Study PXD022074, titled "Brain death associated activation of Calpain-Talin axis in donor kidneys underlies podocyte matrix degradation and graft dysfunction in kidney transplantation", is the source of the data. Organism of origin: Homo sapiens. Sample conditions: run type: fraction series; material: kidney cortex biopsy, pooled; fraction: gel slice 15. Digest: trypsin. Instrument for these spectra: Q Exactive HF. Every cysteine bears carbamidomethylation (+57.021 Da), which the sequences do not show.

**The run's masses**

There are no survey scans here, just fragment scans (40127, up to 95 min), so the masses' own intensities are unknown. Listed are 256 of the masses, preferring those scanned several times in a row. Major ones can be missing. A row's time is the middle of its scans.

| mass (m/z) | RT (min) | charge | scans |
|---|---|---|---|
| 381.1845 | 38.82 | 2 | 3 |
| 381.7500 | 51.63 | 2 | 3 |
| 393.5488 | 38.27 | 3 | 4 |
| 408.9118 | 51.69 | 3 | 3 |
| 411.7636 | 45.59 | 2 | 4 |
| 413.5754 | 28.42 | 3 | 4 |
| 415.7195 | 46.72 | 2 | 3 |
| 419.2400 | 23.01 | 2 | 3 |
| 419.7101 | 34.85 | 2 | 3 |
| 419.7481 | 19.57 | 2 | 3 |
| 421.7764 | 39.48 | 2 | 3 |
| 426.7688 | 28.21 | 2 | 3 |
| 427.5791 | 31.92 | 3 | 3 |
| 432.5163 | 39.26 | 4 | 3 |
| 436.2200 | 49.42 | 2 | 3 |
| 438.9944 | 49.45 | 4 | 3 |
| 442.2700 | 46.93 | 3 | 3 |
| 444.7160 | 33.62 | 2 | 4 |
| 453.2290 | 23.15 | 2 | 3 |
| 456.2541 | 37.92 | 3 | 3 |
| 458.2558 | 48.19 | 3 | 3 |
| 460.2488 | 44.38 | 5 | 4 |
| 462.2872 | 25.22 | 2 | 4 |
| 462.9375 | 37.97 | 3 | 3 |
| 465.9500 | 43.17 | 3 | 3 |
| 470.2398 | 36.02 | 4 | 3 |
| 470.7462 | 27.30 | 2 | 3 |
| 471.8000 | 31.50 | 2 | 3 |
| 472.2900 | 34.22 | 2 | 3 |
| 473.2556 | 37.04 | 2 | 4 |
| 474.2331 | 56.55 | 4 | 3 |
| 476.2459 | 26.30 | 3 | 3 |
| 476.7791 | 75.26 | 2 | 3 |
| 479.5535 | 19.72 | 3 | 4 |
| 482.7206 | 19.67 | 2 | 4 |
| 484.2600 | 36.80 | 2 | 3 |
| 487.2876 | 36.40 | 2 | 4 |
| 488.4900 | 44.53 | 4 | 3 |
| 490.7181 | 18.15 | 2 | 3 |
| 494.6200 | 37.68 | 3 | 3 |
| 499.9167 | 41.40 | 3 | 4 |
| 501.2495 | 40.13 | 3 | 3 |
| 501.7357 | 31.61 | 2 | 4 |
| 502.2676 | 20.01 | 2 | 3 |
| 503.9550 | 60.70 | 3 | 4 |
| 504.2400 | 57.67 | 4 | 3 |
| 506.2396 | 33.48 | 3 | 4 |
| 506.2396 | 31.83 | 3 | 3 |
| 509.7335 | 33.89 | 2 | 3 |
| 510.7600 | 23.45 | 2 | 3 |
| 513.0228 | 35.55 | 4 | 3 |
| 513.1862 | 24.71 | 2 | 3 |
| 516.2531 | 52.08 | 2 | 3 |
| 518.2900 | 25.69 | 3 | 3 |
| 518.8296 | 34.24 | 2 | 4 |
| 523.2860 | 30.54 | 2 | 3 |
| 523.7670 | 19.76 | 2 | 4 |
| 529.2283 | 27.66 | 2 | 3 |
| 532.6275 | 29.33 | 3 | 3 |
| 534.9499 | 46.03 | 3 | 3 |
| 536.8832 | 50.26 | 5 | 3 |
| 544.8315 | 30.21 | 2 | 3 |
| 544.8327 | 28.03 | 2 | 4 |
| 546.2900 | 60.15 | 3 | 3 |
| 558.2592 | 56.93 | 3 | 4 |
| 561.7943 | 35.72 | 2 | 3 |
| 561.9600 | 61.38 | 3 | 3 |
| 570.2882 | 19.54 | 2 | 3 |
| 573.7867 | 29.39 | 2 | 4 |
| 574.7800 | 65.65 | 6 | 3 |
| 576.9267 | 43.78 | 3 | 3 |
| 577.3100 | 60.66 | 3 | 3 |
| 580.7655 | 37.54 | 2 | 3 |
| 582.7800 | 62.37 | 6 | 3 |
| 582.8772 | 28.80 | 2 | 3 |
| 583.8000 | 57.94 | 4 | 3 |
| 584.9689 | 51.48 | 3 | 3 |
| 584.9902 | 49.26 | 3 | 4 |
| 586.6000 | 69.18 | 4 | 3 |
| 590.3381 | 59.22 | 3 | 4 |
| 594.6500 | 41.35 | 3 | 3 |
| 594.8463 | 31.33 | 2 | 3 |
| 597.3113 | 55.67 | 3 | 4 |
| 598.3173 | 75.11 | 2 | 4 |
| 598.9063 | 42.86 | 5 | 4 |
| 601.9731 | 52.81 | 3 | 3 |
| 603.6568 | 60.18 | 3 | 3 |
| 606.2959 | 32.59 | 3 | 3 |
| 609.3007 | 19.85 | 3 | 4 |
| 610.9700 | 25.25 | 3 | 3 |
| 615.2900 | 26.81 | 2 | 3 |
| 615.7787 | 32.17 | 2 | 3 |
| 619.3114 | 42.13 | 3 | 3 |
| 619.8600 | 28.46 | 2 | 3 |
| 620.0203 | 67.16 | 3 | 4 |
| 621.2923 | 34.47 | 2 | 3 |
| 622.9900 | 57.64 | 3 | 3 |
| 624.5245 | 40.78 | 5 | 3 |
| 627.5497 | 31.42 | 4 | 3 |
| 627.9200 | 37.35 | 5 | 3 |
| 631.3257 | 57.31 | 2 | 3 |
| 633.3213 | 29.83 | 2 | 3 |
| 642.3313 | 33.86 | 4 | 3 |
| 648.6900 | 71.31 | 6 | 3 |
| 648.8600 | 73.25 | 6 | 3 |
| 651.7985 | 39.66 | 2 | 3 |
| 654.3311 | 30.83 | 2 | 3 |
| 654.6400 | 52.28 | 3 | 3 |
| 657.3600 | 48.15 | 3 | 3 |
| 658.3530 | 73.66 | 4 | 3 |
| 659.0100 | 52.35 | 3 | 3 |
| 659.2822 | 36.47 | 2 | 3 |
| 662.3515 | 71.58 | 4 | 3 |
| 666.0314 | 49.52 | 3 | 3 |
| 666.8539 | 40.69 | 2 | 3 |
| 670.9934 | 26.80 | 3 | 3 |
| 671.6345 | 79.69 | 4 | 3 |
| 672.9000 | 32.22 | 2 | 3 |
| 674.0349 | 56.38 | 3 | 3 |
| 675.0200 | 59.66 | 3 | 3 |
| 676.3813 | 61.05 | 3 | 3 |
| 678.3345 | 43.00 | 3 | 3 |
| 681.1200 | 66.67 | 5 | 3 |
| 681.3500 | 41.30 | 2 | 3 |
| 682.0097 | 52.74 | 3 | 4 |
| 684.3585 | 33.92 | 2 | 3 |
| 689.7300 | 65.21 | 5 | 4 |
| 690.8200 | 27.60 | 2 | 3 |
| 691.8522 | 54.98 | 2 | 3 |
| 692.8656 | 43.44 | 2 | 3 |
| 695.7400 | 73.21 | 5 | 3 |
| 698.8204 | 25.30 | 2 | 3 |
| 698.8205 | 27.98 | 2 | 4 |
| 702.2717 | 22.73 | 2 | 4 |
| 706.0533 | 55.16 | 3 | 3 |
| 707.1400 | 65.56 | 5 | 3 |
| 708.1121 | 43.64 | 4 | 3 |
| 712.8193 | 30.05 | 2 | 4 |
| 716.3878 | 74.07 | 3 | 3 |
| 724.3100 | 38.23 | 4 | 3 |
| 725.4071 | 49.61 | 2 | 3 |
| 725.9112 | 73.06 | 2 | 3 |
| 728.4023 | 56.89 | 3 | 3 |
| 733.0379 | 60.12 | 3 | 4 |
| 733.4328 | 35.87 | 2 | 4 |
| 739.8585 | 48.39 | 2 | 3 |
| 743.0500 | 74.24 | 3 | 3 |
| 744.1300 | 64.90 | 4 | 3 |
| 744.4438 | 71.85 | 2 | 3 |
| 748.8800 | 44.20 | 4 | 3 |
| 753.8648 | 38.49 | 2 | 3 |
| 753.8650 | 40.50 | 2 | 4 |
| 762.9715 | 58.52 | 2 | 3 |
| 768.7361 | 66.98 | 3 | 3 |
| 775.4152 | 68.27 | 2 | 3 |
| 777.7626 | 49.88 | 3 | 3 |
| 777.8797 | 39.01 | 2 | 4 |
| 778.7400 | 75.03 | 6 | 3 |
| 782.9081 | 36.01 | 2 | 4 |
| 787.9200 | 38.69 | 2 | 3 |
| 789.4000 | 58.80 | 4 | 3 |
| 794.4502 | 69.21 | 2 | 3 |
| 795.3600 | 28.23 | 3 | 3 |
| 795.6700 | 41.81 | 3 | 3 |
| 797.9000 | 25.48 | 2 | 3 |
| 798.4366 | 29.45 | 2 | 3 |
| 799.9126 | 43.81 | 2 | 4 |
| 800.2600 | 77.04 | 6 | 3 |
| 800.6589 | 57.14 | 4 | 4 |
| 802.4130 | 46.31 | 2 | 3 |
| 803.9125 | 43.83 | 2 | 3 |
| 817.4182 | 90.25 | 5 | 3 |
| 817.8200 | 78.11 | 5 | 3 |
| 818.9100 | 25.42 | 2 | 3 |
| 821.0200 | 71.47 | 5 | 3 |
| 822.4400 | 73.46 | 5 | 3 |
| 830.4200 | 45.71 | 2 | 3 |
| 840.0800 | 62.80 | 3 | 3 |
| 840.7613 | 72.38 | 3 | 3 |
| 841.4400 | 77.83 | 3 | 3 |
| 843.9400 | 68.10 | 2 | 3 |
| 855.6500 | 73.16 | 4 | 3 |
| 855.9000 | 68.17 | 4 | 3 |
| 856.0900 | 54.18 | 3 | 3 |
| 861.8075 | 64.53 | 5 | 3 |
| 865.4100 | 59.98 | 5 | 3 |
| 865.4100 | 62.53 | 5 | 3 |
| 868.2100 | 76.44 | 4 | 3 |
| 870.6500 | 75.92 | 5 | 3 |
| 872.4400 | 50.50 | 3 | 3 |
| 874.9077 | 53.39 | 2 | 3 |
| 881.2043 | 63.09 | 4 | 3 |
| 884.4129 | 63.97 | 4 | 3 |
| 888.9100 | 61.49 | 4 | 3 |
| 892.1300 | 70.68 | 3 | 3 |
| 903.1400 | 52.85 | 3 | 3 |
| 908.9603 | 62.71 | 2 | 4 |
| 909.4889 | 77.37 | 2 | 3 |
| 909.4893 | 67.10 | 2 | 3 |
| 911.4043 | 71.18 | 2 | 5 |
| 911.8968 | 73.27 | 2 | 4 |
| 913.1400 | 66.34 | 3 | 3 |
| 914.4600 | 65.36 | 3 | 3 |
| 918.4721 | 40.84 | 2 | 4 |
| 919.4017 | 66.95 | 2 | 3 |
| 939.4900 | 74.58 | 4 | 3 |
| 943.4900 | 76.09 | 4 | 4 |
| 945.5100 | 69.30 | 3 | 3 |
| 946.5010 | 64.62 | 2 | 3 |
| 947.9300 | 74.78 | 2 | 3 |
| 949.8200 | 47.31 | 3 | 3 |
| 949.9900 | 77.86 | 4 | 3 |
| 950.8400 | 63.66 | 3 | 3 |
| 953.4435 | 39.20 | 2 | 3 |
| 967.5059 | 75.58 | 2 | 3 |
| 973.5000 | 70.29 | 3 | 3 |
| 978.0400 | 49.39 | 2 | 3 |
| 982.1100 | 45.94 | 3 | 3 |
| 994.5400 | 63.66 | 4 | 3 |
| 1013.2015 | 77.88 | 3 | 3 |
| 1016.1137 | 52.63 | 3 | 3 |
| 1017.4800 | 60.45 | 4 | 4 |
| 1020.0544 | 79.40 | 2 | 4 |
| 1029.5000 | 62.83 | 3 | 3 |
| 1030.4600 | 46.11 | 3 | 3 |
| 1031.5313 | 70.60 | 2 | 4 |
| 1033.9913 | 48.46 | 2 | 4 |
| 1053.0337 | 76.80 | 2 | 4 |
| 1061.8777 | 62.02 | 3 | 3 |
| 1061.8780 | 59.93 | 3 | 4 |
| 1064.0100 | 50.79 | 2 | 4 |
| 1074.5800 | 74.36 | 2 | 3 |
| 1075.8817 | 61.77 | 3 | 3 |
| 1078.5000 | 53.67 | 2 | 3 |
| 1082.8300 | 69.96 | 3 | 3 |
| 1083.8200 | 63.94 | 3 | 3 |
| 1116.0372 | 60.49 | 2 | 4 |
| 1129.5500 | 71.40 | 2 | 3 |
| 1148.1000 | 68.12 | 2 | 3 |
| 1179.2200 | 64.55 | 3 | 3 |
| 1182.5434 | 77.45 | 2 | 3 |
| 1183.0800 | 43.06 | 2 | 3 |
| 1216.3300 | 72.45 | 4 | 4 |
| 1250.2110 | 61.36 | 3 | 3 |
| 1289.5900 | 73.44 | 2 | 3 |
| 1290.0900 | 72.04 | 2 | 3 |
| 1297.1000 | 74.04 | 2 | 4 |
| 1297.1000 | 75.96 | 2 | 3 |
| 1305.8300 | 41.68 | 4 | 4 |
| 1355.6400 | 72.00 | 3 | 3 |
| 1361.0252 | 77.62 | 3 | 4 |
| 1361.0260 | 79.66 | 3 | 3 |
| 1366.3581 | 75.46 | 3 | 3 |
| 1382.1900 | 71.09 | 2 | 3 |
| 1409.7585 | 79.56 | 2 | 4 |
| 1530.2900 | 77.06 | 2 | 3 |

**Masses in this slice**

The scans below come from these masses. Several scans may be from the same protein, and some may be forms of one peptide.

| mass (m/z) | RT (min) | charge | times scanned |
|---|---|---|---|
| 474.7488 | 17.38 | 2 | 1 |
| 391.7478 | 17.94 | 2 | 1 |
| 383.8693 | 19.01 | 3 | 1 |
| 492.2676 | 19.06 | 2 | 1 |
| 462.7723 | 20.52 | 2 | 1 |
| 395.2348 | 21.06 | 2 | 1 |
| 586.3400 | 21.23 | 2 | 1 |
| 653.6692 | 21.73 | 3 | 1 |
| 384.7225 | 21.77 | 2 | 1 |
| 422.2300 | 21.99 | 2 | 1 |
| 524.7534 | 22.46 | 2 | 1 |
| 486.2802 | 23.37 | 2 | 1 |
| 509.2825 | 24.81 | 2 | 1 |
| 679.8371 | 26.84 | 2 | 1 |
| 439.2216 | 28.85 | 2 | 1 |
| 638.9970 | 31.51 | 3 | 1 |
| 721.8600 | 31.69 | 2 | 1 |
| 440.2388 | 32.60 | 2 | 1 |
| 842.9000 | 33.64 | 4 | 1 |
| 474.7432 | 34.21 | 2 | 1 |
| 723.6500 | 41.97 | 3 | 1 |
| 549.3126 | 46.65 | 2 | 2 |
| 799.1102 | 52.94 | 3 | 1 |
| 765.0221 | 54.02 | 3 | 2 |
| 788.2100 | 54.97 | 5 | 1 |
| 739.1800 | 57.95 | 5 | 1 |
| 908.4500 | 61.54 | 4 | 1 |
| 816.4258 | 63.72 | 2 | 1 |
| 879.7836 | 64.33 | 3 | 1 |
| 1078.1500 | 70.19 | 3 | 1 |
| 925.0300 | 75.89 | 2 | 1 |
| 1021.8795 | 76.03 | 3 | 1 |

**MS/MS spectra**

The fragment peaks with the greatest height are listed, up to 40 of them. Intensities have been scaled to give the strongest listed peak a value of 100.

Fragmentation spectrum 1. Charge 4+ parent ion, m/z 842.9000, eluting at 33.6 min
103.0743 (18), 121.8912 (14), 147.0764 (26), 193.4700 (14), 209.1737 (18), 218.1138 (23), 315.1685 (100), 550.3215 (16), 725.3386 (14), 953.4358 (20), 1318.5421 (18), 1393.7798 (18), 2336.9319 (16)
Candidate: HALEHPEPGAEHNGLEGPNDSGRETPQPVPAQ picked at isotope +1
How sure: 35%
Alternatives: HALEHPEPGAEHN(deam)GLEGPNDSGRETPQPVPAQ (confidence 20%)
Source protein: Ankyrin repeat domain-containing protein 2 (ANKRD2, Q9GZV1), if the peptide is right
Peak labels for the leading candidate:
* 315.17 = y3
* 147.08 = y1
* 218.11 = y2

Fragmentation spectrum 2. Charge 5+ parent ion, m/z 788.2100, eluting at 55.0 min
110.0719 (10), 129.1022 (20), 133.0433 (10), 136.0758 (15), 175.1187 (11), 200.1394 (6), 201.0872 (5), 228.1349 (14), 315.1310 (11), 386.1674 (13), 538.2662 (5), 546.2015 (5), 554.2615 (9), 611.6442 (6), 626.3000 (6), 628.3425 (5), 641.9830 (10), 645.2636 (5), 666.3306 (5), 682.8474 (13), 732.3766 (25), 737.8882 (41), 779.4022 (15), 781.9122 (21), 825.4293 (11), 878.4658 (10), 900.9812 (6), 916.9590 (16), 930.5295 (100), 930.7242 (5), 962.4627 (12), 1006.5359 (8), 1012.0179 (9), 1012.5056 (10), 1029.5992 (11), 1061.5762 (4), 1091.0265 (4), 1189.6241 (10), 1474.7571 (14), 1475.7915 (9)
Candidate: LGEAGIKNESHDIVVSNCVINLVPDKQQVLQEAYR picked at isotope +1
How sure: 80%
Alternatives: LGEAGIKNESHDIVVSN(deam)CVINLVPDKQQVLQEAYR (confidence 5%); LGEAGIKNESHDIVVSNCVIN(deam)LVPDKQQVLQEAYR (confidence 5%)
Source protein: Arsenite methyltransferase (AS3MT, Q9HBK9)
Peak labels for the leading candidate:
* 737.89 = y12++
* 732.38 = b14++
* 781.91 = b15++
* 779.40 = y6
* 136.08 = immonium Y
* 228.13 = internal IN
* 1474.76 = y12
* 682.85 = b13++
* 962.46 = b18++
* 825.43 = b16++
* 175.12 = y1
* 315.13 = internal GEAG
* 110.07 = immonium H
* 641.98 = b18+++
* 133.04 = immonium C(cam)
* 878.47 = y7
* 1012.02 = b19++
* 1006.54 = y8
* 900.98 = y15++
* 200.14 = internal IN-CO
* 626.30 = b12++
* 538.27 = y4
* 201.09 = internal EA
* 666.33 = y5

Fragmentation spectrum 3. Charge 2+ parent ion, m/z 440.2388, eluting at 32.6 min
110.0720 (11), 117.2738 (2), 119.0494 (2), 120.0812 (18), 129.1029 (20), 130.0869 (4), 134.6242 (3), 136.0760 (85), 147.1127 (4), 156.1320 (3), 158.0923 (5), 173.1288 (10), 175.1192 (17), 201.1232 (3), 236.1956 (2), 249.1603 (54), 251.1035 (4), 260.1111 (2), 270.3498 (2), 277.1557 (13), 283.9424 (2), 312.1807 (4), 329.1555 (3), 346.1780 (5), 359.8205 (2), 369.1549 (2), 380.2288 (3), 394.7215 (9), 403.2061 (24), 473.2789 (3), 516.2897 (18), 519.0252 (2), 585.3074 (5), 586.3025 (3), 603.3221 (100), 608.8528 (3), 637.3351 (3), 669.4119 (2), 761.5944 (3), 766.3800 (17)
Candidate: LYSLGNGR
How sure: 99%
Alternatives: nothing close
Source protein: 2',3'-cyclic-nucleotide 3'-phosphodiesterase (CNP, P09543)
Peak labels:
* 603.32 = y6
* 136.08 = immonium Y
* 249.16 = a2
* 403.21 = y4
* 516.29 = y5
* 175.12 = y1
* 766.38 = y7
* 277.16 = b2
* 173.13 = internal SL-CO
* 158.09 = y1-NH3
* 585.31 = y6-H2O
* 251.10 = internal YS
* 329.16 = y3-NH3
* 201.12 = internal SL

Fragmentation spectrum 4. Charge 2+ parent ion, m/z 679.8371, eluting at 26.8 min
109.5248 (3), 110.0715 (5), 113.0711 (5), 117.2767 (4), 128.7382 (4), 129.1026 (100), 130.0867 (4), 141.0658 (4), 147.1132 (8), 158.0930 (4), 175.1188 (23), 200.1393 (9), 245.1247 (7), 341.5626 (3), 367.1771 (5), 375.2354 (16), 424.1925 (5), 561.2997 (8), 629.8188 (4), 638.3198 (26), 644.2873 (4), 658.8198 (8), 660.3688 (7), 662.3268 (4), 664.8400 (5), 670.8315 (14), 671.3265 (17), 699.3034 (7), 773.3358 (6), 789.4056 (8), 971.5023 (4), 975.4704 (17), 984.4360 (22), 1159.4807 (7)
Candidate: (+26)-GGSRGEEVGELSR
How sure: 90%
Alternatives: nothing close
Source protein: 2',3'-cyclic-nucleotide 3'-phosphodiesterase (CNP, P09543)
Peak labels:
* 638.32 = y12++
* 175.12 = y1
* 984.44 = b10
* 975.47 = y9
* 671.33 = p-NH3++
* 375.24 = y3
* 670.83 = p-H2O++
* 561.30 = y5
* 789.41 = y7
* 699.30 = b7
* 660.37 = y6
* 245.12 = y2-NH3
* 113.07 = a2
* 424.19 = b5-NH3
* 367.18 = b4-NH3
* 141.07 = b2
* 158.09 = y1-NH3

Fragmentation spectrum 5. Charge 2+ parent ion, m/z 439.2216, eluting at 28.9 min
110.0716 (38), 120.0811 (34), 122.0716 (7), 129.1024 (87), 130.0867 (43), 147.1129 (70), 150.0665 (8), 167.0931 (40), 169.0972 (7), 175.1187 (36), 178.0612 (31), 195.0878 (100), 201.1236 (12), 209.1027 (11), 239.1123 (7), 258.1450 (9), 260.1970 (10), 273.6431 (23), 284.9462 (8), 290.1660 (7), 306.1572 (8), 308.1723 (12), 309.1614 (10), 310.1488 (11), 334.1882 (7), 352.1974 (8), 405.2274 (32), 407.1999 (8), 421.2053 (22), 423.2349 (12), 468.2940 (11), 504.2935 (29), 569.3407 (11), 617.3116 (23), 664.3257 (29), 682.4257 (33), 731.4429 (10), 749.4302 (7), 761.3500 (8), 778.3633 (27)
Candidate: VNCVVMR
How sure: 99%
Alternatives: nothing close
Source protein: Molybdenum cofactor biosynthesis protein 1 (MOCS1, Q9NZB8)
Peak labels:
* 175.12 = y1
* 405.23 = y3
* 504.29 = y4
* 664.33 = y5
* 778.36 = y6
* 306.16 = y2
* 761.35 = y6-NH3

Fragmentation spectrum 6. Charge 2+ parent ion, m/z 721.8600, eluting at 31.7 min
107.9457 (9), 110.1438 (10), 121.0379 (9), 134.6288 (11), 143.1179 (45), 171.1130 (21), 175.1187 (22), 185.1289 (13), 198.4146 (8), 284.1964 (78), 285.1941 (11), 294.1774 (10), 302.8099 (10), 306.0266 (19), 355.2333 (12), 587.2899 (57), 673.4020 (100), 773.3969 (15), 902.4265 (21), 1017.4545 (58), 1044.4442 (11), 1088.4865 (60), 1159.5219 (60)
Candidate: LAVAYSCLDFQR
How sure: 90%
Alternatives: nothing close
Source protein: Dynein axonemal intermediate chain 2 (DNAI2, Q9GZS0)
Peak labels:
* 284.20 = b3
* 1088.49 = y8
* 1159.52 = y9
* 175.12 = y1
* 185.13 = b2
* 355.23 = b4

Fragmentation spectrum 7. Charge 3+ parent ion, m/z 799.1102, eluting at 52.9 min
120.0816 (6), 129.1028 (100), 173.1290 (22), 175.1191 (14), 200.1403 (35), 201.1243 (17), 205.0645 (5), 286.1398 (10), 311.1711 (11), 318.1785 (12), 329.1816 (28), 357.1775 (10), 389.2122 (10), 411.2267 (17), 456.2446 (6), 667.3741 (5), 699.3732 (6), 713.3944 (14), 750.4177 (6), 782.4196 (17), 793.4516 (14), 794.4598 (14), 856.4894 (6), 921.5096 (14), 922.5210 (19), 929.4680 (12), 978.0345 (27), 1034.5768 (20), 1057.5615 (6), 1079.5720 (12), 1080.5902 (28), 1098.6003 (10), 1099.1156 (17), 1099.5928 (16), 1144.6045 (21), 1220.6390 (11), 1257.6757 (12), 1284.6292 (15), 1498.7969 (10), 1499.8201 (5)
Candidate: AKEIGADLVLQISKESPQEIAR
How sure: 90%
Alternatives: nothing close
Source protein: Sorbitol dehydrogenase (SORD, Q00796)
Peak labels:
* 200.14 = b2
* 329.18 = b3
* 1144.60 = y10
* 782.42 = y7-H2O
* 713.39 = y6
* 175.12 = y1
* 929.47 = y8
* 1257.68 = y11
* 311.17 = b3-H2O
* 357.18 = internal IGAD
* 1098.60 = y20++
* 1057.56 = y9

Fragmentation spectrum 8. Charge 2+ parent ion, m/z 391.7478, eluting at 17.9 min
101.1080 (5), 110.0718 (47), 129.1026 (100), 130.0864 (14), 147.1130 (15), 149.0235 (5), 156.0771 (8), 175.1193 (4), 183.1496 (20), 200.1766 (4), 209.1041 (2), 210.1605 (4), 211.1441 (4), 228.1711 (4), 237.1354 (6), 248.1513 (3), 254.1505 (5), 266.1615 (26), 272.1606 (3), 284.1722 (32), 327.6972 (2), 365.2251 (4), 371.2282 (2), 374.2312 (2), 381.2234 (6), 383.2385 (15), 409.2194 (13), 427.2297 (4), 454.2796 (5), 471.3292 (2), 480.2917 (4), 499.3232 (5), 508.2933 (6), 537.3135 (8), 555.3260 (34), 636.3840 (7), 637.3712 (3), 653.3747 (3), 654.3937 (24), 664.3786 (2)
Candidate: KVTAVHK
How sure: 99%
Alternatives: nothing close
Source protein: Isocitrate dehydrogenase [NAD] subunit beta, mitochondrial (IDH3B, O43837) (or a close relative)
Peak labels:
* 129.10 = y1-H2O
* 110.07 = immonium H
* 555.33 = y5
* 284.17 = y2
* 266.16 = y2-H2O
* 654.39 = y6
* 147.11 = y1
* 383.24 = y3
* 130.09 = y1-NH3
* 409.22 = internal TAVH
* 537.31 = y5-H2O
* 636.38 = b6
* 237.14 = internal VH
* 101.11 = a1
* 454.28 = y4
* 254.15 = internal VTA-H2O
* 499.32 = b5
* 200.18 = a2
* 211.14 = b2-NH3
* 210.16 = b2-H2O
* 228.17 = b2
* 272.16 = internal VTA
* 637.37 = y6-NH3
* 327.70 = y6++
* 471.33 = a5
* 371.23 = internal VTAV

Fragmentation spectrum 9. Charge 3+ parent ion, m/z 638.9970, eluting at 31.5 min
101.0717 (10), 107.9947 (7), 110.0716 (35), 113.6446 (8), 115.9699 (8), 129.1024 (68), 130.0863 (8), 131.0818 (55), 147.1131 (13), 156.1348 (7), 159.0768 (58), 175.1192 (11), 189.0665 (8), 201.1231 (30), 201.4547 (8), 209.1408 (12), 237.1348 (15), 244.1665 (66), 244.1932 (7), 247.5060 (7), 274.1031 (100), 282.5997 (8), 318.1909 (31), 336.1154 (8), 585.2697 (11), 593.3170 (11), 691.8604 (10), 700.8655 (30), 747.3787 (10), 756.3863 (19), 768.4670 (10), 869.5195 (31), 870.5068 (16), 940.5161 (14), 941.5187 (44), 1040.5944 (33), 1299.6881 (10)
Candidate: SADLQTNGCVTTARPVPK
How sure: 99%
Alternatives: nothing close
Source protein: Arsenite methyltransferase (AS3MT, Q9HBK9)
Peak labels:
* 274.10 = b3
* 129.10 = y1-H2O
* 244.17 = y2
* 159.08 = b2
* 131.08 = a2
* 869.52 = y8
* 201.12 = internal VT
* 700.87 = y13++
* 756.39 = y14-NH3++
* 147.11 = y1
* 593.32 = y11++
* 1299.69 = y12
* 691.86 = y13-H2O++
* 101.07 = immonium Q
* 768.47 = y7
* 130.09 = y1-NH3

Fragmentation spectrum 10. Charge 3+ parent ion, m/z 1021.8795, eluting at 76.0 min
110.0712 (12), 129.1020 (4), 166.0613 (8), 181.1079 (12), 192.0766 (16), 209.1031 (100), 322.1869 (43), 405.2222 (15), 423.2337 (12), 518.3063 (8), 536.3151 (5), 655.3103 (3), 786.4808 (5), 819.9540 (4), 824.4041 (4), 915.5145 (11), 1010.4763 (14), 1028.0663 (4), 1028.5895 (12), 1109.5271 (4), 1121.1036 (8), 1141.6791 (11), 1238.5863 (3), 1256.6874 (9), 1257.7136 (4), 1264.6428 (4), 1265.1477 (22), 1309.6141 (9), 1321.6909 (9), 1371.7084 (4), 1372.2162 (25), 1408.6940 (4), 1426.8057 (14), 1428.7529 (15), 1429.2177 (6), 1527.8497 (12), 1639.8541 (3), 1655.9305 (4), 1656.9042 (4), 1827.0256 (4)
Candidate: AHITLGCAADVEAVQTGLDLLEILRQEK
How sure: 99%
Alternatives: nothing close
Source protein: 2',3'-cyclic-nucleotide 3'-phosphodiesterase (CNP, P09543)
Peak labels:
* 209.10 = b2
* 322.19 = b3
* 405.22 = b4-H2O
* 1010.48 = b10
* 1426.81 = y12
* 181.11 = a2
* 1527.85 = y13
* 110.07 = immonium H
* 423.23 = b4
* 1028.59 = y8
* 1141.68 = y9
* 915.51 = y7
* 1321.69 = b25-H2O++
* 1309.61 = b13
* 518.31 = b5-H2O
* 786.48 = y6
* 536.32 = b5
* 824.40 = b8
* 1109.53 = b11
* 1408.69 = b14
* 129.10 = y1-H2O
* 1655.93 = y14
* 1264.64 = y23++
* 819.95 = y14-NH3++
* 1371.71 = y25++
* 655.31 = b13++
* 1238.59 = b12

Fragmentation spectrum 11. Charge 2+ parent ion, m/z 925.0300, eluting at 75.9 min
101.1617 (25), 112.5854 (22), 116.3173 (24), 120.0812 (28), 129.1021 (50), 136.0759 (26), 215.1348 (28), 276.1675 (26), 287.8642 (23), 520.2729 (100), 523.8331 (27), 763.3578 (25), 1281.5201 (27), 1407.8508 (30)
Candidate: KFSLDALITNILPFEK
How sure: 60%
Alternatives: nothing close
Source protein: Alcohol dehydrogenase 1C (ADH1C, P00326), if the peptide is right
Peak labels:
* 520.27 = y4
* 129.10 = y1-H2O
* 120.08 = immonium F
* 276.17 = b2

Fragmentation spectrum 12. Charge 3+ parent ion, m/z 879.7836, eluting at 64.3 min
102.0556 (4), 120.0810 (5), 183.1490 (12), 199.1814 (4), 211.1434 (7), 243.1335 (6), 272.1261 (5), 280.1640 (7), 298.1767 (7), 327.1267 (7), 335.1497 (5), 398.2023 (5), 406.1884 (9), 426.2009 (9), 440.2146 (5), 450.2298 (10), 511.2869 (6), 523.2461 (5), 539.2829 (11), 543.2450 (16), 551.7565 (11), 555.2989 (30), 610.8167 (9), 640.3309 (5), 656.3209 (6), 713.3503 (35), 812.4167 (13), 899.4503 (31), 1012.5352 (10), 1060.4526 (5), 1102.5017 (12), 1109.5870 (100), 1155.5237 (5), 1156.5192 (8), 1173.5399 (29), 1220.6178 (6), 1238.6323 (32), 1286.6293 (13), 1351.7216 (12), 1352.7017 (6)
Candidate: LPDNVTFEEGALIEPLSVGIHACR
How sure: 95%
Alternatives: nothing close
Source protein: Sorbitol dehydrogenase (SORD, Q00796)
Peak labels:
* 1109.59 = y10
* 713.35 = y6
* 1238.63 = y11
* 899.45 = y8
* 555.30 = y10++
* 1173.54 = b11
* 543.25 = y4
* 812.42 = y7
* 1286.63 = b12
* 1102.50 = b10
* 1351.72 = y12
* 183.15 = a2
* 539.28 = b5
* 1012.54 = y9
* 450.23 = y8++
* 426.20 = internal PDNV
* 406.19 = y3
* 610.82 = y11-H2O++
* 1156.52 = b11-NH3
* 298.18 = a3
* 211.14 = b2
* 243.13 = internal IE
* 511.29 = a5
* 1220.62 = y11-H2O
* 1155.52 = b11-H2O
* 440.21 = b4
* 272.13 = y4++
* 398.20 = y7-NH3++
* 335.15 = y2
* 640.33 = b6
* 120.08 = immonium F
* 102.06 = immonium E

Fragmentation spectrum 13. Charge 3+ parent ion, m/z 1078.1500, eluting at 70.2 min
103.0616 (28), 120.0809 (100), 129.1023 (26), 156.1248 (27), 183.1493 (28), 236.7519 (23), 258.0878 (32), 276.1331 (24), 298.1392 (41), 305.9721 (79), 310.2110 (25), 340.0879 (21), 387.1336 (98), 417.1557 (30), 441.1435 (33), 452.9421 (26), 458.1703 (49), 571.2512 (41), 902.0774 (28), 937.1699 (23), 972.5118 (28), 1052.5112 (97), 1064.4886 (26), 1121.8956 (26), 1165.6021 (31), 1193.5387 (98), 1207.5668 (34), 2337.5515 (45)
Candidate: not identified

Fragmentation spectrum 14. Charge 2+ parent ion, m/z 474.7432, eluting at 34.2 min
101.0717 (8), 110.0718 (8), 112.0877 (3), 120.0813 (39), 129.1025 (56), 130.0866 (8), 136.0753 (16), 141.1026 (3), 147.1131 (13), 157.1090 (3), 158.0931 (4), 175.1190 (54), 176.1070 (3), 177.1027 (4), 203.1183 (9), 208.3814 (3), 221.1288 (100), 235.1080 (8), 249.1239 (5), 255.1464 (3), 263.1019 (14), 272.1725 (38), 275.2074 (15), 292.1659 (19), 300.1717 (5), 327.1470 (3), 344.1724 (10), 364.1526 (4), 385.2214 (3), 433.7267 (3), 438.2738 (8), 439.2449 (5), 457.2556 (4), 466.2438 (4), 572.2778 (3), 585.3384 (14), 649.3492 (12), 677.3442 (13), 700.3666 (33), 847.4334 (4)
Candidate: TFDFYKK
How sure: 99%
Alternatives: nothing close
Source protein: Large ribosomal subunit protein mL38 (MRPL38, Q96DV4)
Peak labels:
* 221.13 = a2
* 129.10 = y1-H2O
* 120.08 = immonium F
* 700.37 = y5
* 292.17 = internal YK
* 136.08 = immonium Y
* 275.21 = y2
* 263.10 = internal FD
* 585.34 = y4
* 147.11 = y1
* 130.09 = y1-NH3
* 438.27 = y3
* 235.11 = internal FD-CO
* 249.12 = b2
* 364.15 = b3
* 847.43 = y6

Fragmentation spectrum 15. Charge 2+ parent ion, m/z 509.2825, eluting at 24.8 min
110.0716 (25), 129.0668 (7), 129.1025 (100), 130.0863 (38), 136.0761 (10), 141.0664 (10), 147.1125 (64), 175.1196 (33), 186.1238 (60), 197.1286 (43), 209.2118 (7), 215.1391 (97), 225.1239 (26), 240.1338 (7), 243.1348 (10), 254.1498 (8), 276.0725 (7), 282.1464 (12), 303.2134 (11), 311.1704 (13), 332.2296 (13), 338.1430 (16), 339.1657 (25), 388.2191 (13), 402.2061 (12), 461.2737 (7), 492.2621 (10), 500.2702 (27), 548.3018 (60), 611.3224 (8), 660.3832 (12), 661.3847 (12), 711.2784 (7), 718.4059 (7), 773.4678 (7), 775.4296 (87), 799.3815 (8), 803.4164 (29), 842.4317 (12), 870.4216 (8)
Candidate: ELGGLSEGKK
How sure: 99%
Alternatives: nothing close
Source protein: Prostaglandin reductase 3 (PTGR3, Q8N4Q0)
Peak labels:
* 129.10 = y1-H2O
* 215.14 = a2
* 775.43 = y8
* 147.11 = y1
* 186.12 = internal GK
* 548.30 = y5
* 130.09 = y1-NH3
* 500.27 = p-H2O++
* 225.12 = b2-H2O
* 339.17 = b4-H2O
* 332.23 = y3
* 388.22 = y8++
* 282.15 = b3-H2O
* 661.38 = y6
* 243.13 = b2
* 718.41 = y7
* 461.27 = y4

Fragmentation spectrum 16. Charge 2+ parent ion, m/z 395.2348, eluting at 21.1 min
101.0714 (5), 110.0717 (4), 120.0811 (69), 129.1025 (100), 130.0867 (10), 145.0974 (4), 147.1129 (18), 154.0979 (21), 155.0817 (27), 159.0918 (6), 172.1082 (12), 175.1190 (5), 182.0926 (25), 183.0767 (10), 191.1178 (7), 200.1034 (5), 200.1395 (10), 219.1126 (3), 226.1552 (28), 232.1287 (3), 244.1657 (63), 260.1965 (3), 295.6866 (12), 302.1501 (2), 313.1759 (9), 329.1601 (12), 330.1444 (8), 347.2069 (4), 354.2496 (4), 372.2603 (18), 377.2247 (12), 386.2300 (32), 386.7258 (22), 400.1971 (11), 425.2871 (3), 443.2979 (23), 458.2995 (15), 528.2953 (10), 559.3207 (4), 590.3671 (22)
Candidate: QAFAKPK
How sure: 99%
Alternatives: nothing close
Source protein: Twinfilin-2 (TWF2, Q6IBS0)
Peak labels:
* 129.10 = y1-H2O
* 120.08 = immonium F
* 244.17 = y2
* 386.23 = p-H2O++
* 226.16 = y2-H2O
* 182.09 = b2-H2O
* 443.30 = y4
* 386.73 = p-NH3++
* 590.37 = y5
* 147.11 = y1
* 372.26 = y3
* 172.11 = a2
* 329.16 = b3-H2O
* 295.69 = y5++
* 400.20 = b4-H2O
* 130.09 = y1-NH3
* 200.14 = internal AK
* 528.30 = b5-H2O
* 183.08 = b2-NH3
* 313.18 = b6-H2O++
* 330.14 = b3-NH3
* 191.12 = internal AF-CO
* 101.07 = a1
* 200.10 = b2
* 354.25 = y3-H2O
* 347.21 = internal FAK
* 219.11 = internal AF
* 425.29 = y4-H2O

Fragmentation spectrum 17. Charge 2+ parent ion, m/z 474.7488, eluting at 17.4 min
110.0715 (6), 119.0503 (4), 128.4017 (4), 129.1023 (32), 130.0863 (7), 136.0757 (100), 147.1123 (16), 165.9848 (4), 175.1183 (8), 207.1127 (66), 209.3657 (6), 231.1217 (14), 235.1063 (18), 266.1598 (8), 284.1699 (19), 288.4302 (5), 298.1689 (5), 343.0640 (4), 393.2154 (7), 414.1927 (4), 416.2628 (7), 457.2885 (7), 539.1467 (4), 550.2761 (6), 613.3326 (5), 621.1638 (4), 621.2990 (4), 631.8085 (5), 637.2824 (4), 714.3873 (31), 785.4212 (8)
Candidate: YATSNKHK
How sure: 99%
Alternatives: nothing close
Source protein: Erlin-1 (ERLIN1, O75477)
Peak labels:
* 136.08 = immonium Y
* 207.11 = a2
* 129.10 = y1-H2O
* 714.39 = y6
* 284.17 = y2
* 235.11 = b2
* 147.11 = y1
* 785.42 = y7
* 266.16 = y2-H2O
* 393.22 = y7++
* 130.09 = y1-NH3
* 110.07 = immonium H
* 613.33 = y5
* 298.17 = y5-H2O++

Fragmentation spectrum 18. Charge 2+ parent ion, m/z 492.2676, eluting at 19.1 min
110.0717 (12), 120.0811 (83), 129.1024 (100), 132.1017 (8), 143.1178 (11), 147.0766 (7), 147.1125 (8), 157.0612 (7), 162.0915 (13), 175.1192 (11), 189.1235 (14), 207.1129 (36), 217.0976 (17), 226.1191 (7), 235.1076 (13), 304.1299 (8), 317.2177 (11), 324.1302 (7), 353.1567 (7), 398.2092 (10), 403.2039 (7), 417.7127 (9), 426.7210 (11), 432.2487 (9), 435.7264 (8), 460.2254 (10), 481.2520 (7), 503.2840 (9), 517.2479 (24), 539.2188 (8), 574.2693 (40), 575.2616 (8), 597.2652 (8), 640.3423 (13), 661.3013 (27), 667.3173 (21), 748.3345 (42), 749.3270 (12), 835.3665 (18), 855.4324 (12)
Candidate: KSQHADKGL
How sure: 99%
Alternatives: nothing close
Source protein: Thioredoxin-related transmembrane protein 4 (TMX4, Q9H1E5)
Peak labels:
* 667.32 = b6
* 189.12 = y2
* 640.34 = y6
* 110.07 = immonium H
* 855.43 = y8
* 317.22 = y3
* 426.72 = b8++
* 398.21 = b7++
* 417.71 = b8-H2O++
* 503.28 = y5
* 432.25 = y4
* 132.10 = y1
* 353.16 = internal SQH
* 324.13 = internal HAD
* 481.25 = b4

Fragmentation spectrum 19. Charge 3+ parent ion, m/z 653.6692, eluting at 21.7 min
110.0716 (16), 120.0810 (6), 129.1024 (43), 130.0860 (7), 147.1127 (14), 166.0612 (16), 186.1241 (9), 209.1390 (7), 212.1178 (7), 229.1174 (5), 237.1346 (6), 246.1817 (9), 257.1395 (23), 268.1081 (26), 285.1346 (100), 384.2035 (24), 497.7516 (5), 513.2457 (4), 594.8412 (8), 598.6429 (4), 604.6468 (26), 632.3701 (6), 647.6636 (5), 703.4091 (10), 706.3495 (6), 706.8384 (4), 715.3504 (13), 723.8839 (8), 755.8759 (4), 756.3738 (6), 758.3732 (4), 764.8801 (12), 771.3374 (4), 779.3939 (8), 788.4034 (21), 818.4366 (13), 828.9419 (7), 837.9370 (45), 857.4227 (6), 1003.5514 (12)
Candidate: no reliable match

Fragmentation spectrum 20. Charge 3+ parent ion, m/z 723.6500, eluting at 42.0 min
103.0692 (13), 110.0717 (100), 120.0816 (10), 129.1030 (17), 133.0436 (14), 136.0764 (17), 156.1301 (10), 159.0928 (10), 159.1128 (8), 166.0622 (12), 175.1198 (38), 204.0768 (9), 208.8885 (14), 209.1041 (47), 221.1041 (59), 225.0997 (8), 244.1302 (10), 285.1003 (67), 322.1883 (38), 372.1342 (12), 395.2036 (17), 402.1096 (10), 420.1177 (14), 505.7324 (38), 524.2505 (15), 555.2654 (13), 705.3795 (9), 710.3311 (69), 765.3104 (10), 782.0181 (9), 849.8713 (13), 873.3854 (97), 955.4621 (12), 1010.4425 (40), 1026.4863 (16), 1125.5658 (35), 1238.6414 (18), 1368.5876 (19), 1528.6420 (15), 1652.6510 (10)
Candidate: M(ox)HSVGICGSDVHYWEYGR
How sure: 99%
Alternatives: nothing close
Source protein: Sorbitol dehydrogenase (SORD, Q00796)
Peak labels:
* 110.07 = immonium H
* 873.39 = y6
* 710.33 = y5
* 285.10 = b2
* 221.10 = b2-CH4SO
* 1010.44 = y7
* 175.12 = y1
* 505.73 = y7++
* 1368.59 = y11
* 136.08 = immonium Y
* 395.20 = y3
* 524.25 = y4
* 1528.64 = y12
* 133.04 = immonium C(cam)
* 420.12 = internal CGSD
* 555.27 = y8++
* 849.87 = y14++
* 372.13 = b3
* 159.09 = immonium W
* 244.13 = internal SVG
* 225.10 = internal HS

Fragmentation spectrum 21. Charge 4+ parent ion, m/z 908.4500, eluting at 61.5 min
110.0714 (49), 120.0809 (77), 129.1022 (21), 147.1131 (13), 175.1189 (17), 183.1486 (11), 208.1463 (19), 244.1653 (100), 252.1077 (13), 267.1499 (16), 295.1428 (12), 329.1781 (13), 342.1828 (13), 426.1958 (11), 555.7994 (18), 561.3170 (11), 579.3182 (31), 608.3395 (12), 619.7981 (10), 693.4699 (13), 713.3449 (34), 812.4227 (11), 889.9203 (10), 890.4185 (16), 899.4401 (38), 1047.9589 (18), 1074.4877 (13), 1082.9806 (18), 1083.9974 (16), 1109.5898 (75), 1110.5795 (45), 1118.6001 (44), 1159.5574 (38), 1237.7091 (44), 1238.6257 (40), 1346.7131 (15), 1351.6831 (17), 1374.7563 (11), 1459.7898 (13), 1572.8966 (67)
Candidate: HNAAFCYKLPDNVTFEEGALIEPLSVGIHACR picked at isotope +2
How sure: 80%
Alternatives: HNAAFCYKLPDN(deam)VTFEEGALIEPLSVGIHACR picked at isotope +1 (confidence 10%)
Source protein: Sorbitol dehydrogenase (SORD, Q00796)
Peak labels for the leading candidate:
* 120.08 = immonium F
* 1109.59 = y10
* 110.07 = immonium H
* 1238.63 = y11
* 899.44 = y8
* 713.34 = y6
* 1082.98 = b19++
* 175.12 = y1
* 890.42 = b15++ M+1
* 252.11 = b2
* 1074.49 = b19-NH3++
* 426.20 = internal PDNV
* 812.42 = y7
* 889.92 = b15++

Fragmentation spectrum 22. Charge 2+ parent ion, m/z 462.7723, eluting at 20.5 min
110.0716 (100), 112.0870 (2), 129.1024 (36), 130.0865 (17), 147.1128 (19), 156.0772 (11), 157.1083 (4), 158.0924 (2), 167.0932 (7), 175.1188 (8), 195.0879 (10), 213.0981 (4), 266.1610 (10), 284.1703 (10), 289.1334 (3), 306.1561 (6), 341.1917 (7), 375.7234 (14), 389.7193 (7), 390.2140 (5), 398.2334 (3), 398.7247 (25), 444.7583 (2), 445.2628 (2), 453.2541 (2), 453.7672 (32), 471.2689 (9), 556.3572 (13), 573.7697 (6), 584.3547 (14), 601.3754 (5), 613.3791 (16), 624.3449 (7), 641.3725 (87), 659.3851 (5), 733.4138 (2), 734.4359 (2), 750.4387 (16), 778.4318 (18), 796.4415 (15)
Candidate: RGGVTLGHK
How sure: 99%
Alternatives: nothing close
Source protein: Sorbitol dehydrogenase (SORD, Q00796)
Peak labels:
* 110.07 = immonium H
* 641.37 = b7
* 129.10 = y1-H2O
* 453.77 = p-H2O++
* 147.11 = y1
* 778.43 = b8
* 130.09 = y1-NH3
* 750.44 = a8
* 613.38 = a7
* 584.35 = b6
* 556.36 = a6
* 266.16 = y2-H2O
* 284.17 = y2
* 195.09 = internal GH
* 471.27 = b5
* 389.72 = b8++
* 624.34 = b7-NH3
* 341.19 = y3
* 167.09 = internal GH-CO
* 453.25 = b5-H2O
* 112.09 = immonium R-NH3

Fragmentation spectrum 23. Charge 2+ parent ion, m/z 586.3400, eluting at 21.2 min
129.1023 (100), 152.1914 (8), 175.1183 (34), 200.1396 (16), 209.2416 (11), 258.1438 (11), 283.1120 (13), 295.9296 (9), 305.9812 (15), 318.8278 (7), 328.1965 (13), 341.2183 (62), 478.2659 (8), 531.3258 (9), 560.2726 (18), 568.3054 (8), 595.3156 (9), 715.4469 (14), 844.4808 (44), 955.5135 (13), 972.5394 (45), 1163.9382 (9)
Candidate: AKQEALVKER
How sure: 90%
Alternatives: nothing close
Source protein: Protein FAM50A (FAM50A, Q14320)
Peak labels:
* 972.54 = y8
* 844.48 = y7
* 175.12 = y1
* 200.14 = b2
* 715.45 = y6
* 955.51 = y8-NH3
* 328.20 = b3
* 258.14 = internal KE
* 531.33 = y4
* 478.27 = y8-NH3++

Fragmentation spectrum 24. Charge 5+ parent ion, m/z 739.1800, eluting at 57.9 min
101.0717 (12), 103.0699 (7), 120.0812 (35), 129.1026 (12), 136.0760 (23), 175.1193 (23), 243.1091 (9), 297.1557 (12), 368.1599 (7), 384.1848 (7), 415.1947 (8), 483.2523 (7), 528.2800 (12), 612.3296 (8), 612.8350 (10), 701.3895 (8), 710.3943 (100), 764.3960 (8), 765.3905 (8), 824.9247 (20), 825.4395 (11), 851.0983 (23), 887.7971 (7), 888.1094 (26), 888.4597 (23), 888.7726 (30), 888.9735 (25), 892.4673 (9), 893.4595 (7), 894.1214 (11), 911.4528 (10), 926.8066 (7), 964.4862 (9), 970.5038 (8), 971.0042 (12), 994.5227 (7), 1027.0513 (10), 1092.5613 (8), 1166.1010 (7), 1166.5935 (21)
Candidate: ATNQISPAQVQGYFMLYKNDPVGAIHNAESLRR picked at isotope +3
How sure: 85%
Alternatives: ATNQISPAQVQ(deam)GYFMLYKNDPVGAIHNAESLRR picked at isotope +2 (confidence 5%)
Source protein: Mitochondrial chaperone BCS1 (BCS1L, Q9Y276)
Peak labels for the leading candidate:
* 710.39 = y13++
* 120.08 = immonium F
* 888.97 = y16++
* 175.12 = y1
* 136.08 = immonium Y
* 851.10 = y22+++
* 1166.59 = y20++ M+1
* 824.92 = y15++
* 971.00 = y17++ M+1
* 297.16 = internal PAQ
* 101.07 = immonium Q
* 528.28 = b5
* 612.84 = y11++ M+1
* 911.45 = b9
* 1027.05 = y18++
* 243.11 = internal NQ
* 765.39 = b8-H2O
* 970.50 = y17++
* 415.19 = b4
* 612.33 = y11++
* 1092.56 = y19++
* 701.39 = y13-H2O++
* 893.46 = b9-H2O
* 483.25 = y8-NH3++
* 384.18 = internal SPAQ
* 1166.10 = y20++
* 368.16 = internal GYF
* 926.81 = y24+++

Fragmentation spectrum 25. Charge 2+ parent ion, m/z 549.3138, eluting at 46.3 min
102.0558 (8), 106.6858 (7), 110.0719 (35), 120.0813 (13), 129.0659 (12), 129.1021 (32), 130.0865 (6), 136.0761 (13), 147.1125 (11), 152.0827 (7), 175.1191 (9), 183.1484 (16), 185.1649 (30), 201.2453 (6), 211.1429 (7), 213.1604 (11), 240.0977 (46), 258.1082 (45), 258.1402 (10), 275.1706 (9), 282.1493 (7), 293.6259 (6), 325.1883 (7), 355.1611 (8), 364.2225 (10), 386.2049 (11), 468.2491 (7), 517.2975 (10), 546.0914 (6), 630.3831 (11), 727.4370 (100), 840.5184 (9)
Candidate: EQIPLLEQK
How sure: 99%
Alternatives: nothing close
Source protein: Methylmalonic aciduria type A protein, mitochondrial (MMAA, Q8IVH4)
Peak labels:
* 727.44 = y6
* 240.10 = b2-H2O
* 258.11 = b2
* 129.10 = y1-H2O
* 183.15 = internal IP-CO
* 630.38 = y5
* 386.20 = y3-H2O
* 147.11 = y1
* 258.14 = y2-NH3
* 364.22 = y6++
* 517.30 = y4
* 275.17 = y2
* 840.52 = y7
* 102.06 = a1
* 211.14 = internal IP
* 468.25 = b4
* 130.09 = y1-NH3

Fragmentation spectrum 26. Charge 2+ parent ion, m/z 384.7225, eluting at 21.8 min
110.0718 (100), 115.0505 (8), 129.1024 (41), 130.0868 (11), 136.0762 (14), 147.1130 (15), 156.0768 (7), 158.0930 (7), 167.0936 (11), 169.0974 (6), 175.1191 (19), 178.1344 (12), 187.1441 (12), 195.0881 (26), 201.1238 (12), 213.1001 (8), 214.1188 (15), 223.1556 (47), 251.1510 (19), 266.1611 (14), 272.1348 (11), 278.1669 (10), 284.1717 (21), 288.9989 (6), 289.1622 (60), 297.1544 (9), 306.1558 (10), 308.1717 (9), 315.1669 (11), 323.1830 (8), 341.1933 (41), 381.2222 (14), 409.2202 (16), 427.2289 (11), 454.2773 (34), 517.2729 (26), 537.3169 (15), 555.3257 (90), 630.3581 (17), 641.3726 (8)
Against scan 22, this peptide measures about 156.10 Da lighter. Shared peaks include that scan's y1, y2 and y3. Moved by the same mass: scan 22's b5 to 315.17 (b4 here).
Candidate: GGVTLGHK
How sure: 99%
Alternatives: nothing close
Source protein: Sorbitol dehydrogenase (SORD, Q00796)
Peak labels:
* 110.07 = immonium H
* 555.33 = y5
* 341.19 = y3
* 129.10 = y1-H2O
* 454.28 = y4
* 195.09 = internal GH
* 284.17 = y2
* 409.22 = internal TLGH
* 147.11 = y1
* 214.12 = b3
* 537.32 = y5-H2O
* 266.16 = y2-H2O
* 201.12 = internal VT
* 167.09 = internal GH-CO
* 130.09 = y1-NH3
* 315.17 = b4
* 278.17 = y5++
* 308.17 = internal LGH
* 297.15 = b4-H2O
* 323.18 = y3-H2O
* 115.05 = b2

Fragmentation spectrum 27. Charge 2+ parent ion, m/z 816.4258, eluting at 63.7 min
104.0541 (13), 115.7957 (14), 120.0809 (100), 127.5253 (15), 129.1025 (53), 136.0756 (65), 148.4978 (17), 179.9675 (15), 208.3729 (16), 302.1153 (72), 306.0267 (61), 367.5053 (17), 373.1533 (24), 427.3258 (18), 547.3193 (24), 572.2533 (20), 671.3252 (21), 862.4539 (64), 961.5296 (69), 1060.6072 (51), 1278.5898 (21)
Candidate: (+26)-AM(ox)GAAQVVVTDLSATR
How sure: 40%
Alternatives: nothing close
Source protein: Sorbitol dehydrogenase (SORD, Q00796), if the peptide is right
Peak labels:
* 302.12 = b3
* 961.53 = y9
* 862.45 = y8
* 1060.61 = y10
* 373.15 = b4
* 547.32 = y5
* 671.33 = b7
* 572.25 = b6
* 104.05 = immonium M

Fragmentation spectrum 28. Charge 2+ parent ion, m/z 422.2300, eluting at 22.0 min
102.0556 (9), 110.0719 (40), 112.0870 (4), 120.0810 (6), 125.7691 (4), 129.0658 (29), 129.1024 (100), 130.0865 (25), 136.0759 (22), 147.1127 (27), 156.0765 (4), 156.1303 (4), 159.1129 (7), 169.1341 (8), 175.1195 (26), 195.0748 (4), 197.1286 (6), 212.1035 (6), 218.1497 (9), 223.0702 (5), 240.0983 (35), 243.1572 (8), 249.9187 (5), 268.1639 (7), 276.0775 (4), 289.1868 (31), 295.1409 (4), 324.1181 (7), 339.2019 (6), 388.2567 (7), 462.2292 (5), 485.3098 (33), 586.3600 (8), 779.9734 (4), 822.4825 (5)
Candidate: EQTPVAAK
How sure: 90%
Alternatives: nothing close
Source protein: Mitochondrial peptide methionine sulfoxide reductase (MSRA, Q9UJ68)
Peak labels:
* 129.10 = y1-H2O
* 240.10 = b2-H2O
* 485.31 = y5
* 289.19 = y3
* 147.11 = y1
* 130.09 = y1-NH3
* 218.15 = y2
* 102.06 = a1
* 243.16 = y5++
* 586.36 = y6
* 268.16 = internal PVA
* 388.26 = y4
* 339.20 = internal PVAA

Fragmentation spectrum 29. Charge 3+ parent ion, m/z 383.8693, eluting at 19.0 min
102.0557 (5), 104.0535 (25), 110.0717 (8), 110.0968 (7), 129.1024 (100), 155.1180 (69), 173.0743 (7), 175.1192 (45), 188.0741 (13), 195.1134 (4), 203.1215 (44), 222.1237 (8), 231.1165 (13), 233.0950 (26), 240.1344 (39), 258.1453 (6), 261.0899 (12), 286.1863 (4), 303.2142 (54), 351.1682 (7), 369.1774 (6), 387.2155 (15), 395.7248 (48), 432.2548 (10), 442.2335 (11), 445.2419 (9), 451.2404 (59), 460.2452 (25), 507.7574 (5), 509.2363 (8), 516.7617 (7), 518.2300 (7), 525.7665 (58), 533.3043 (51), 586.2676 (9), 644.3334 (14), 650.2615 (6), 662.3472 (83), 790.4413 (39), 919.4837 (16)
Candidate: VMEKETEKR
How sure: 99%
Alternatives: nothing close
Source protein: Erlin-1 (ERLIN1, O75477)
Peak labels:
* 662.35 = y5
* 451.24 = y7-H2O++
* 525.77 = y8++
* 303.21 = y2
* 533.30 = y4
* 395.72 = y6++
* 175.12 = y1
* 203.12 = a2
* 790.44 = y6
* 240.13 = internal EK-H2O
* 233.10 = internal ME-CO
* 460.25 = y7++
* 104.05 = immonium M
* 919.48 = y7
* 387.22 = y6-NH3++
* 644.33 = y5-H2O
* 231.12 = b2
* 261.09 = internal ME
* 432.25 = y3
* 516.76 = y8-H2O++
* 518.23 = internal MEKE
* 258.15 = internal EK
* 102.06 = immonium E
* 286.19 = y2-NH3

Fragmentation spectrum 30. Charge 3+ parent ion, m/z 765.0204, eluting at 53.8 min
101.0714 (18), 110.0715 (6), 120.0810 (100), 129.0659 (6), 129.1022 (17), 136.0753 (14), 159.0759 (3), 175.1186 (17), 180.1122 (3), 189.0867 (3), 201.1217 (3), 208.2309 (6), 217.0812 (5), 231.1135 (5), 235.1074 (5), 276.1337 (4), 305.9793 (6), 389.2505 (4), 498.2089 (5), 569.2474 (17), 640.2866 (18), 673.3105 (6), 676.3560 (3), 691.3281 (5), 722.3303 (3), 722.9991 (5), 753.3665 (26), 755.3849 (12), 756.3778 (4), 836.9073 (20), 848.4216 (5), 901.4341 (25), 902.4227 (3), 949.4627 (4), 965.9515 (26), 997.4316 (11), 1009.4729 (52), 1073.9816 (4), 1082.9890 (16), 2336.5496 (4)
Candidate: GAFSEEYKRLDEDLAAYCR
How sure: 99%
Alternatives: nothing close
Source protein: 2',3'-cyclic-nucleotide 3'-phosphodiesterase (CNP, P09543)
Peak labels:
* 120.08 = immonium F
* 1009.47 = y16++
* 753.37 = y6
* 965.95 = y15++
* 901.43 = y14++
* 836.91 = y13++
* 640.29 = y5
* 101.07 = a2
* 569.25 = y4
* 175.12 = y1
* 1082.99 = y17++
* 136.08 = immonium Y
* 755.38 = y12++
* 997.43 = y8
* 129.07 = b2
* 673.31 = y16+++
* 217.08 = internal SE
* 498.21 = y3
* 235.11 = internal FS
* 691.33 = y11++
* 276.13 = b3
* 1073.98 = y17-H2O++
* 722.33 = y17+++
* 189.09 = internal SE-CO

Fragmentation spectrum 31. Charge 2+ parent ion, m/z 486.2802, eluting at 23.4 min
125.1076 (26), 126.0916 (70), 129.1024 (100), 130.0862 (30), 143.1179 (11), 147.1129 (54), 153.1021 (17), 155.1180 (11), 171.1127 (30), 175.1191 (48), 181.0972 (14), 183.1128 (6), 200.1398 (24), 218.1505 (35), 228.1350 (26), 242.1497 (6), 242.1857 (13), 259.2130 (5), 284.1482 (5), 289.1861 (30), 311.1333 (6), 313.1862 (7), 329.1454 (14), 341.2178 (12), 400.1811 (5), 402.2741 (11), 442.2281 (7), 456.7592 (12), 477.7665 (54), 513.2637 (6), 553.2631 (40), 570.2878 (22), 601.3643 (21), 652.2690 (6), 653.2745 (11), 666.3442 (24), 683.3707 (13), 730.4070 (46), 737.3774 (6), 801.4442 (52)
Compared with scan 28, the neutral mass is about 128.10 Da heavier. Shared peaks include that scan's y1, y2 and y3.
Candidate: KEQTPVAAK
How sure: 75%
Alternatives: nothing close
Source protein: Mitochondrial peptide methionine sulfoxide reductase (MSRA, Q9UJ68), if the peptide is right
Peak labels:
* 129.10 = y1-H2O
* 477.77 = p-NH3++
* 147.11 = y1
* 218.15 = y2
* 289.19 = y3
* 130.09 = y1-NH3
* 200.14 = y2-H2O
* 666.34 = b6-NH3
* 683.37 = b6
* 737.38 = b7-NH3
* 242.15 = internal VAA

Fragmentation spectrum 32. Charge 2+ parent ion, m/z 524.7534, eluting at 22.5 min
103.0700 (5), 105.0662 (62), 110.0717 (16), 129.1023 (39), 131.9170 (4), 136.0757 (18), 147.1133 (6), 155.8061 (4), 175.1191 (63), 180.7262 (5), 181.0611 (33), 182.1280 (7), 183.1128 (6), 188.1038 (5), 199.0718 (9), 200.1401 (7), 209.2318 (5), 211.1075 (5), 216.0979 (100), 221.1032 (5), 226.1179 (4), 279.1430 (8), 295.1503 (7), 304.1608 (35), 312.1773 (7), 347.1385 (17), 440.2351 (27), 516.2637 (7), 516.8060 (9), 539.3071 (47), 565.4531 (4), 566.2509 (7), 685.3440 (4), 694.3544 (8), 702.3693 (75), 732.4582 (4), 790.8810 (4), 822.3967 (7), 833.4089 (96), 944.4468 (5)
Candidate: SQMYVQHR
How sure: 99%
Alternatives: nothing close
Source protein: Hyaluronidase-1 (HYAL1, Q12794)
Peak labels:
* 216.10 = b2
* 833.41 = y6
* 702.37 = y5
* 175.12 = y1
* 539.31 = y4
* 440.24 = y3
* 136.08 = immonium Y
* 347.14 = b3
* 110.07 = immonium H
* 199.07 = b2-NH3
* 295.15 = y2-NH3
* 312.18 = y2
* 944.45 = y7-NH3
* 188.10 = a2
* 685.34 = y5-NH3

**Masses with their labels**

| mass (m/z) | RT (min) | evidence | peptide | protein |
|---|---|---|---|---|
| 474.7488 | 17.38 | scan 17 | YATSNKHK | ERLIN1 |
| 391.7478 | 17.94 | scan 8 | KVTAVHK | IDH3B (or a close relative) |
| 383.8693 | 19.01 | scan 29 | VMEKETEKR | ERLIN1 |
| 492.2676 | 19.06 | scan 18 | KSQHADKGL | TMX4 |
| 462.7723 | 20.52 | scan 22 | RGGVTLGHK | SORD |
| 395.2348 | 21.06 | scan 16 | QAFAKPK | TWF2 |
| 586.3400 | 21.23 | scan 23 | AKQEALVKER | FAM50A |
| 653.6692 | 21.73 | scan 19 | no label | - |
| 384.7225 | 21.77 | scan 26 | GGVTLGHK | SORD |
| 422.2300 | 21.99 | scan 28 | EQTPVAAK | MSRA |
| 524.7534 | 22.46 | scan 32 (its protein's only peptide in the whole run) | SQMYVQHR | HYAL1 (rests on one peptide) |
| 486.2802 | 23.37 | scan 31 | KEQTPVAAK (uncertain) | MSRA, if the peptide is right |
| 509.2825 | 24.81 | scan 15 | ELGGLSEGKK | PTGR3 |
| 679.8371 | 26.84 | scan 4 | (+26)-GGSRGEEVGELSR | CNP |
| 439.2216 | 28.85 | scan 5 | VNCVVMR | MOCS1 |
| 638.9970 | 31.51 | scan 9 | SADLQTNGCVTTARPVPK | AS3MT |
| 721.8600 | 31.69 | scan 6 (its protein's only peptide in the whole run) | LAVAYSCLDFQR | DNAI2 (rests on one peptide) |
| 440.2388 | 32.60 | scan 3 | LYSLGNGR | CNP |
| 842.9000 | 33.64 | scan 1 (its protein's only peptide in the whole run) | HALEHPEPGAEHNGLEGPNDSGRETPQPVPAQ picked at isotope +1 (only a guess) | ANKRD2, if the peptide is right (rests on one peptide) |
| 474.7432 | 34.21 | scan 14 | TFDFYKK | MRPL38 |
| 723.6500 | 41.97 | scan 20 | M(ox)HSVGICGSDVHYWEYGR | SORD |
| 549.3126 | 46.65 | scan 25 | EQIPLLEQK | MMAA |
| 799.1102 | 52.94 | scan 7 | AKEIGADLVLQISKESPQEIAR | SORD |
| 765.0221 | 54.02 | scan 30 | GAFSEEYKRLDEDLAAYCR | CNP |
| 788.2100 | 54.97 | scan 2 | LGEAGIKNESHDIVVSNCVINLVPDKQQVLQEAYR picked at isotope +1 (uncertain) | AS3MT |
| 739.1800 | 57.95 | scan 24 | ATNQISPAQVQGYFMLYKNDPVGAIHNAESLRR picked at isotope +3 | BCS1L |
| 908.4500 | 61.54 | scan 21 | HNAAFCYKLPDNVTFEEGALIEPLSVGIHACR picked at isotope +2 (uncertain) | SORD |
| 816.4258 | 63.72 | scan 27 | (+26)-AM(ox)GAAQVVVTDLSATR (only a guess) | SORD, if the peptide is right |
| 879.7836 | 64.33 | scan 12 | LPDNVTFEEGALIEPLSVGIHACR | SORD |
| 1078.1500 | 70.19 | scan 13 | no label | - |
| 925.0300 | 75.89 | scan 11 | KFSLDALITNILPFEK (uncertain) | ADH1C, if the peptide is right |
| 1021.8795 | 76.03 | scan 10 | AHITLGCAADVEAVQTGLDLLEILRQEK | CNP |

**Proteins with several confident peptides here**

- Scans 2 and 9: 2 peptides of Arsenite methyltransferase (AS3MT, Q9HBK9). These scans cover residues 24-41 and 139-173 of its 375 residues.
- Scans 3, 4, 10 and 30: 4 peptides of 2',3'-cyclic-nucleotide 3'-phosphodiesterase (CNP, P09543). These scans cover residues 94-112, 329-369 and 372-379 of its 421 residues.
- Scans 7, 12, 20, 21, 22 and 26: 6 peptides of Sorbitol dehydrogenase (SORD, Q00796). These scans cover residues 39-56, 135-175 and 213-234 of its 357 residues. Scan 27 may belong here too.
- Scans 17 and 29: 2 peptides of Erlin-1 (ERLIN1, O75477). These scans cover residues 235-243 and 270-277 of its 348 residues.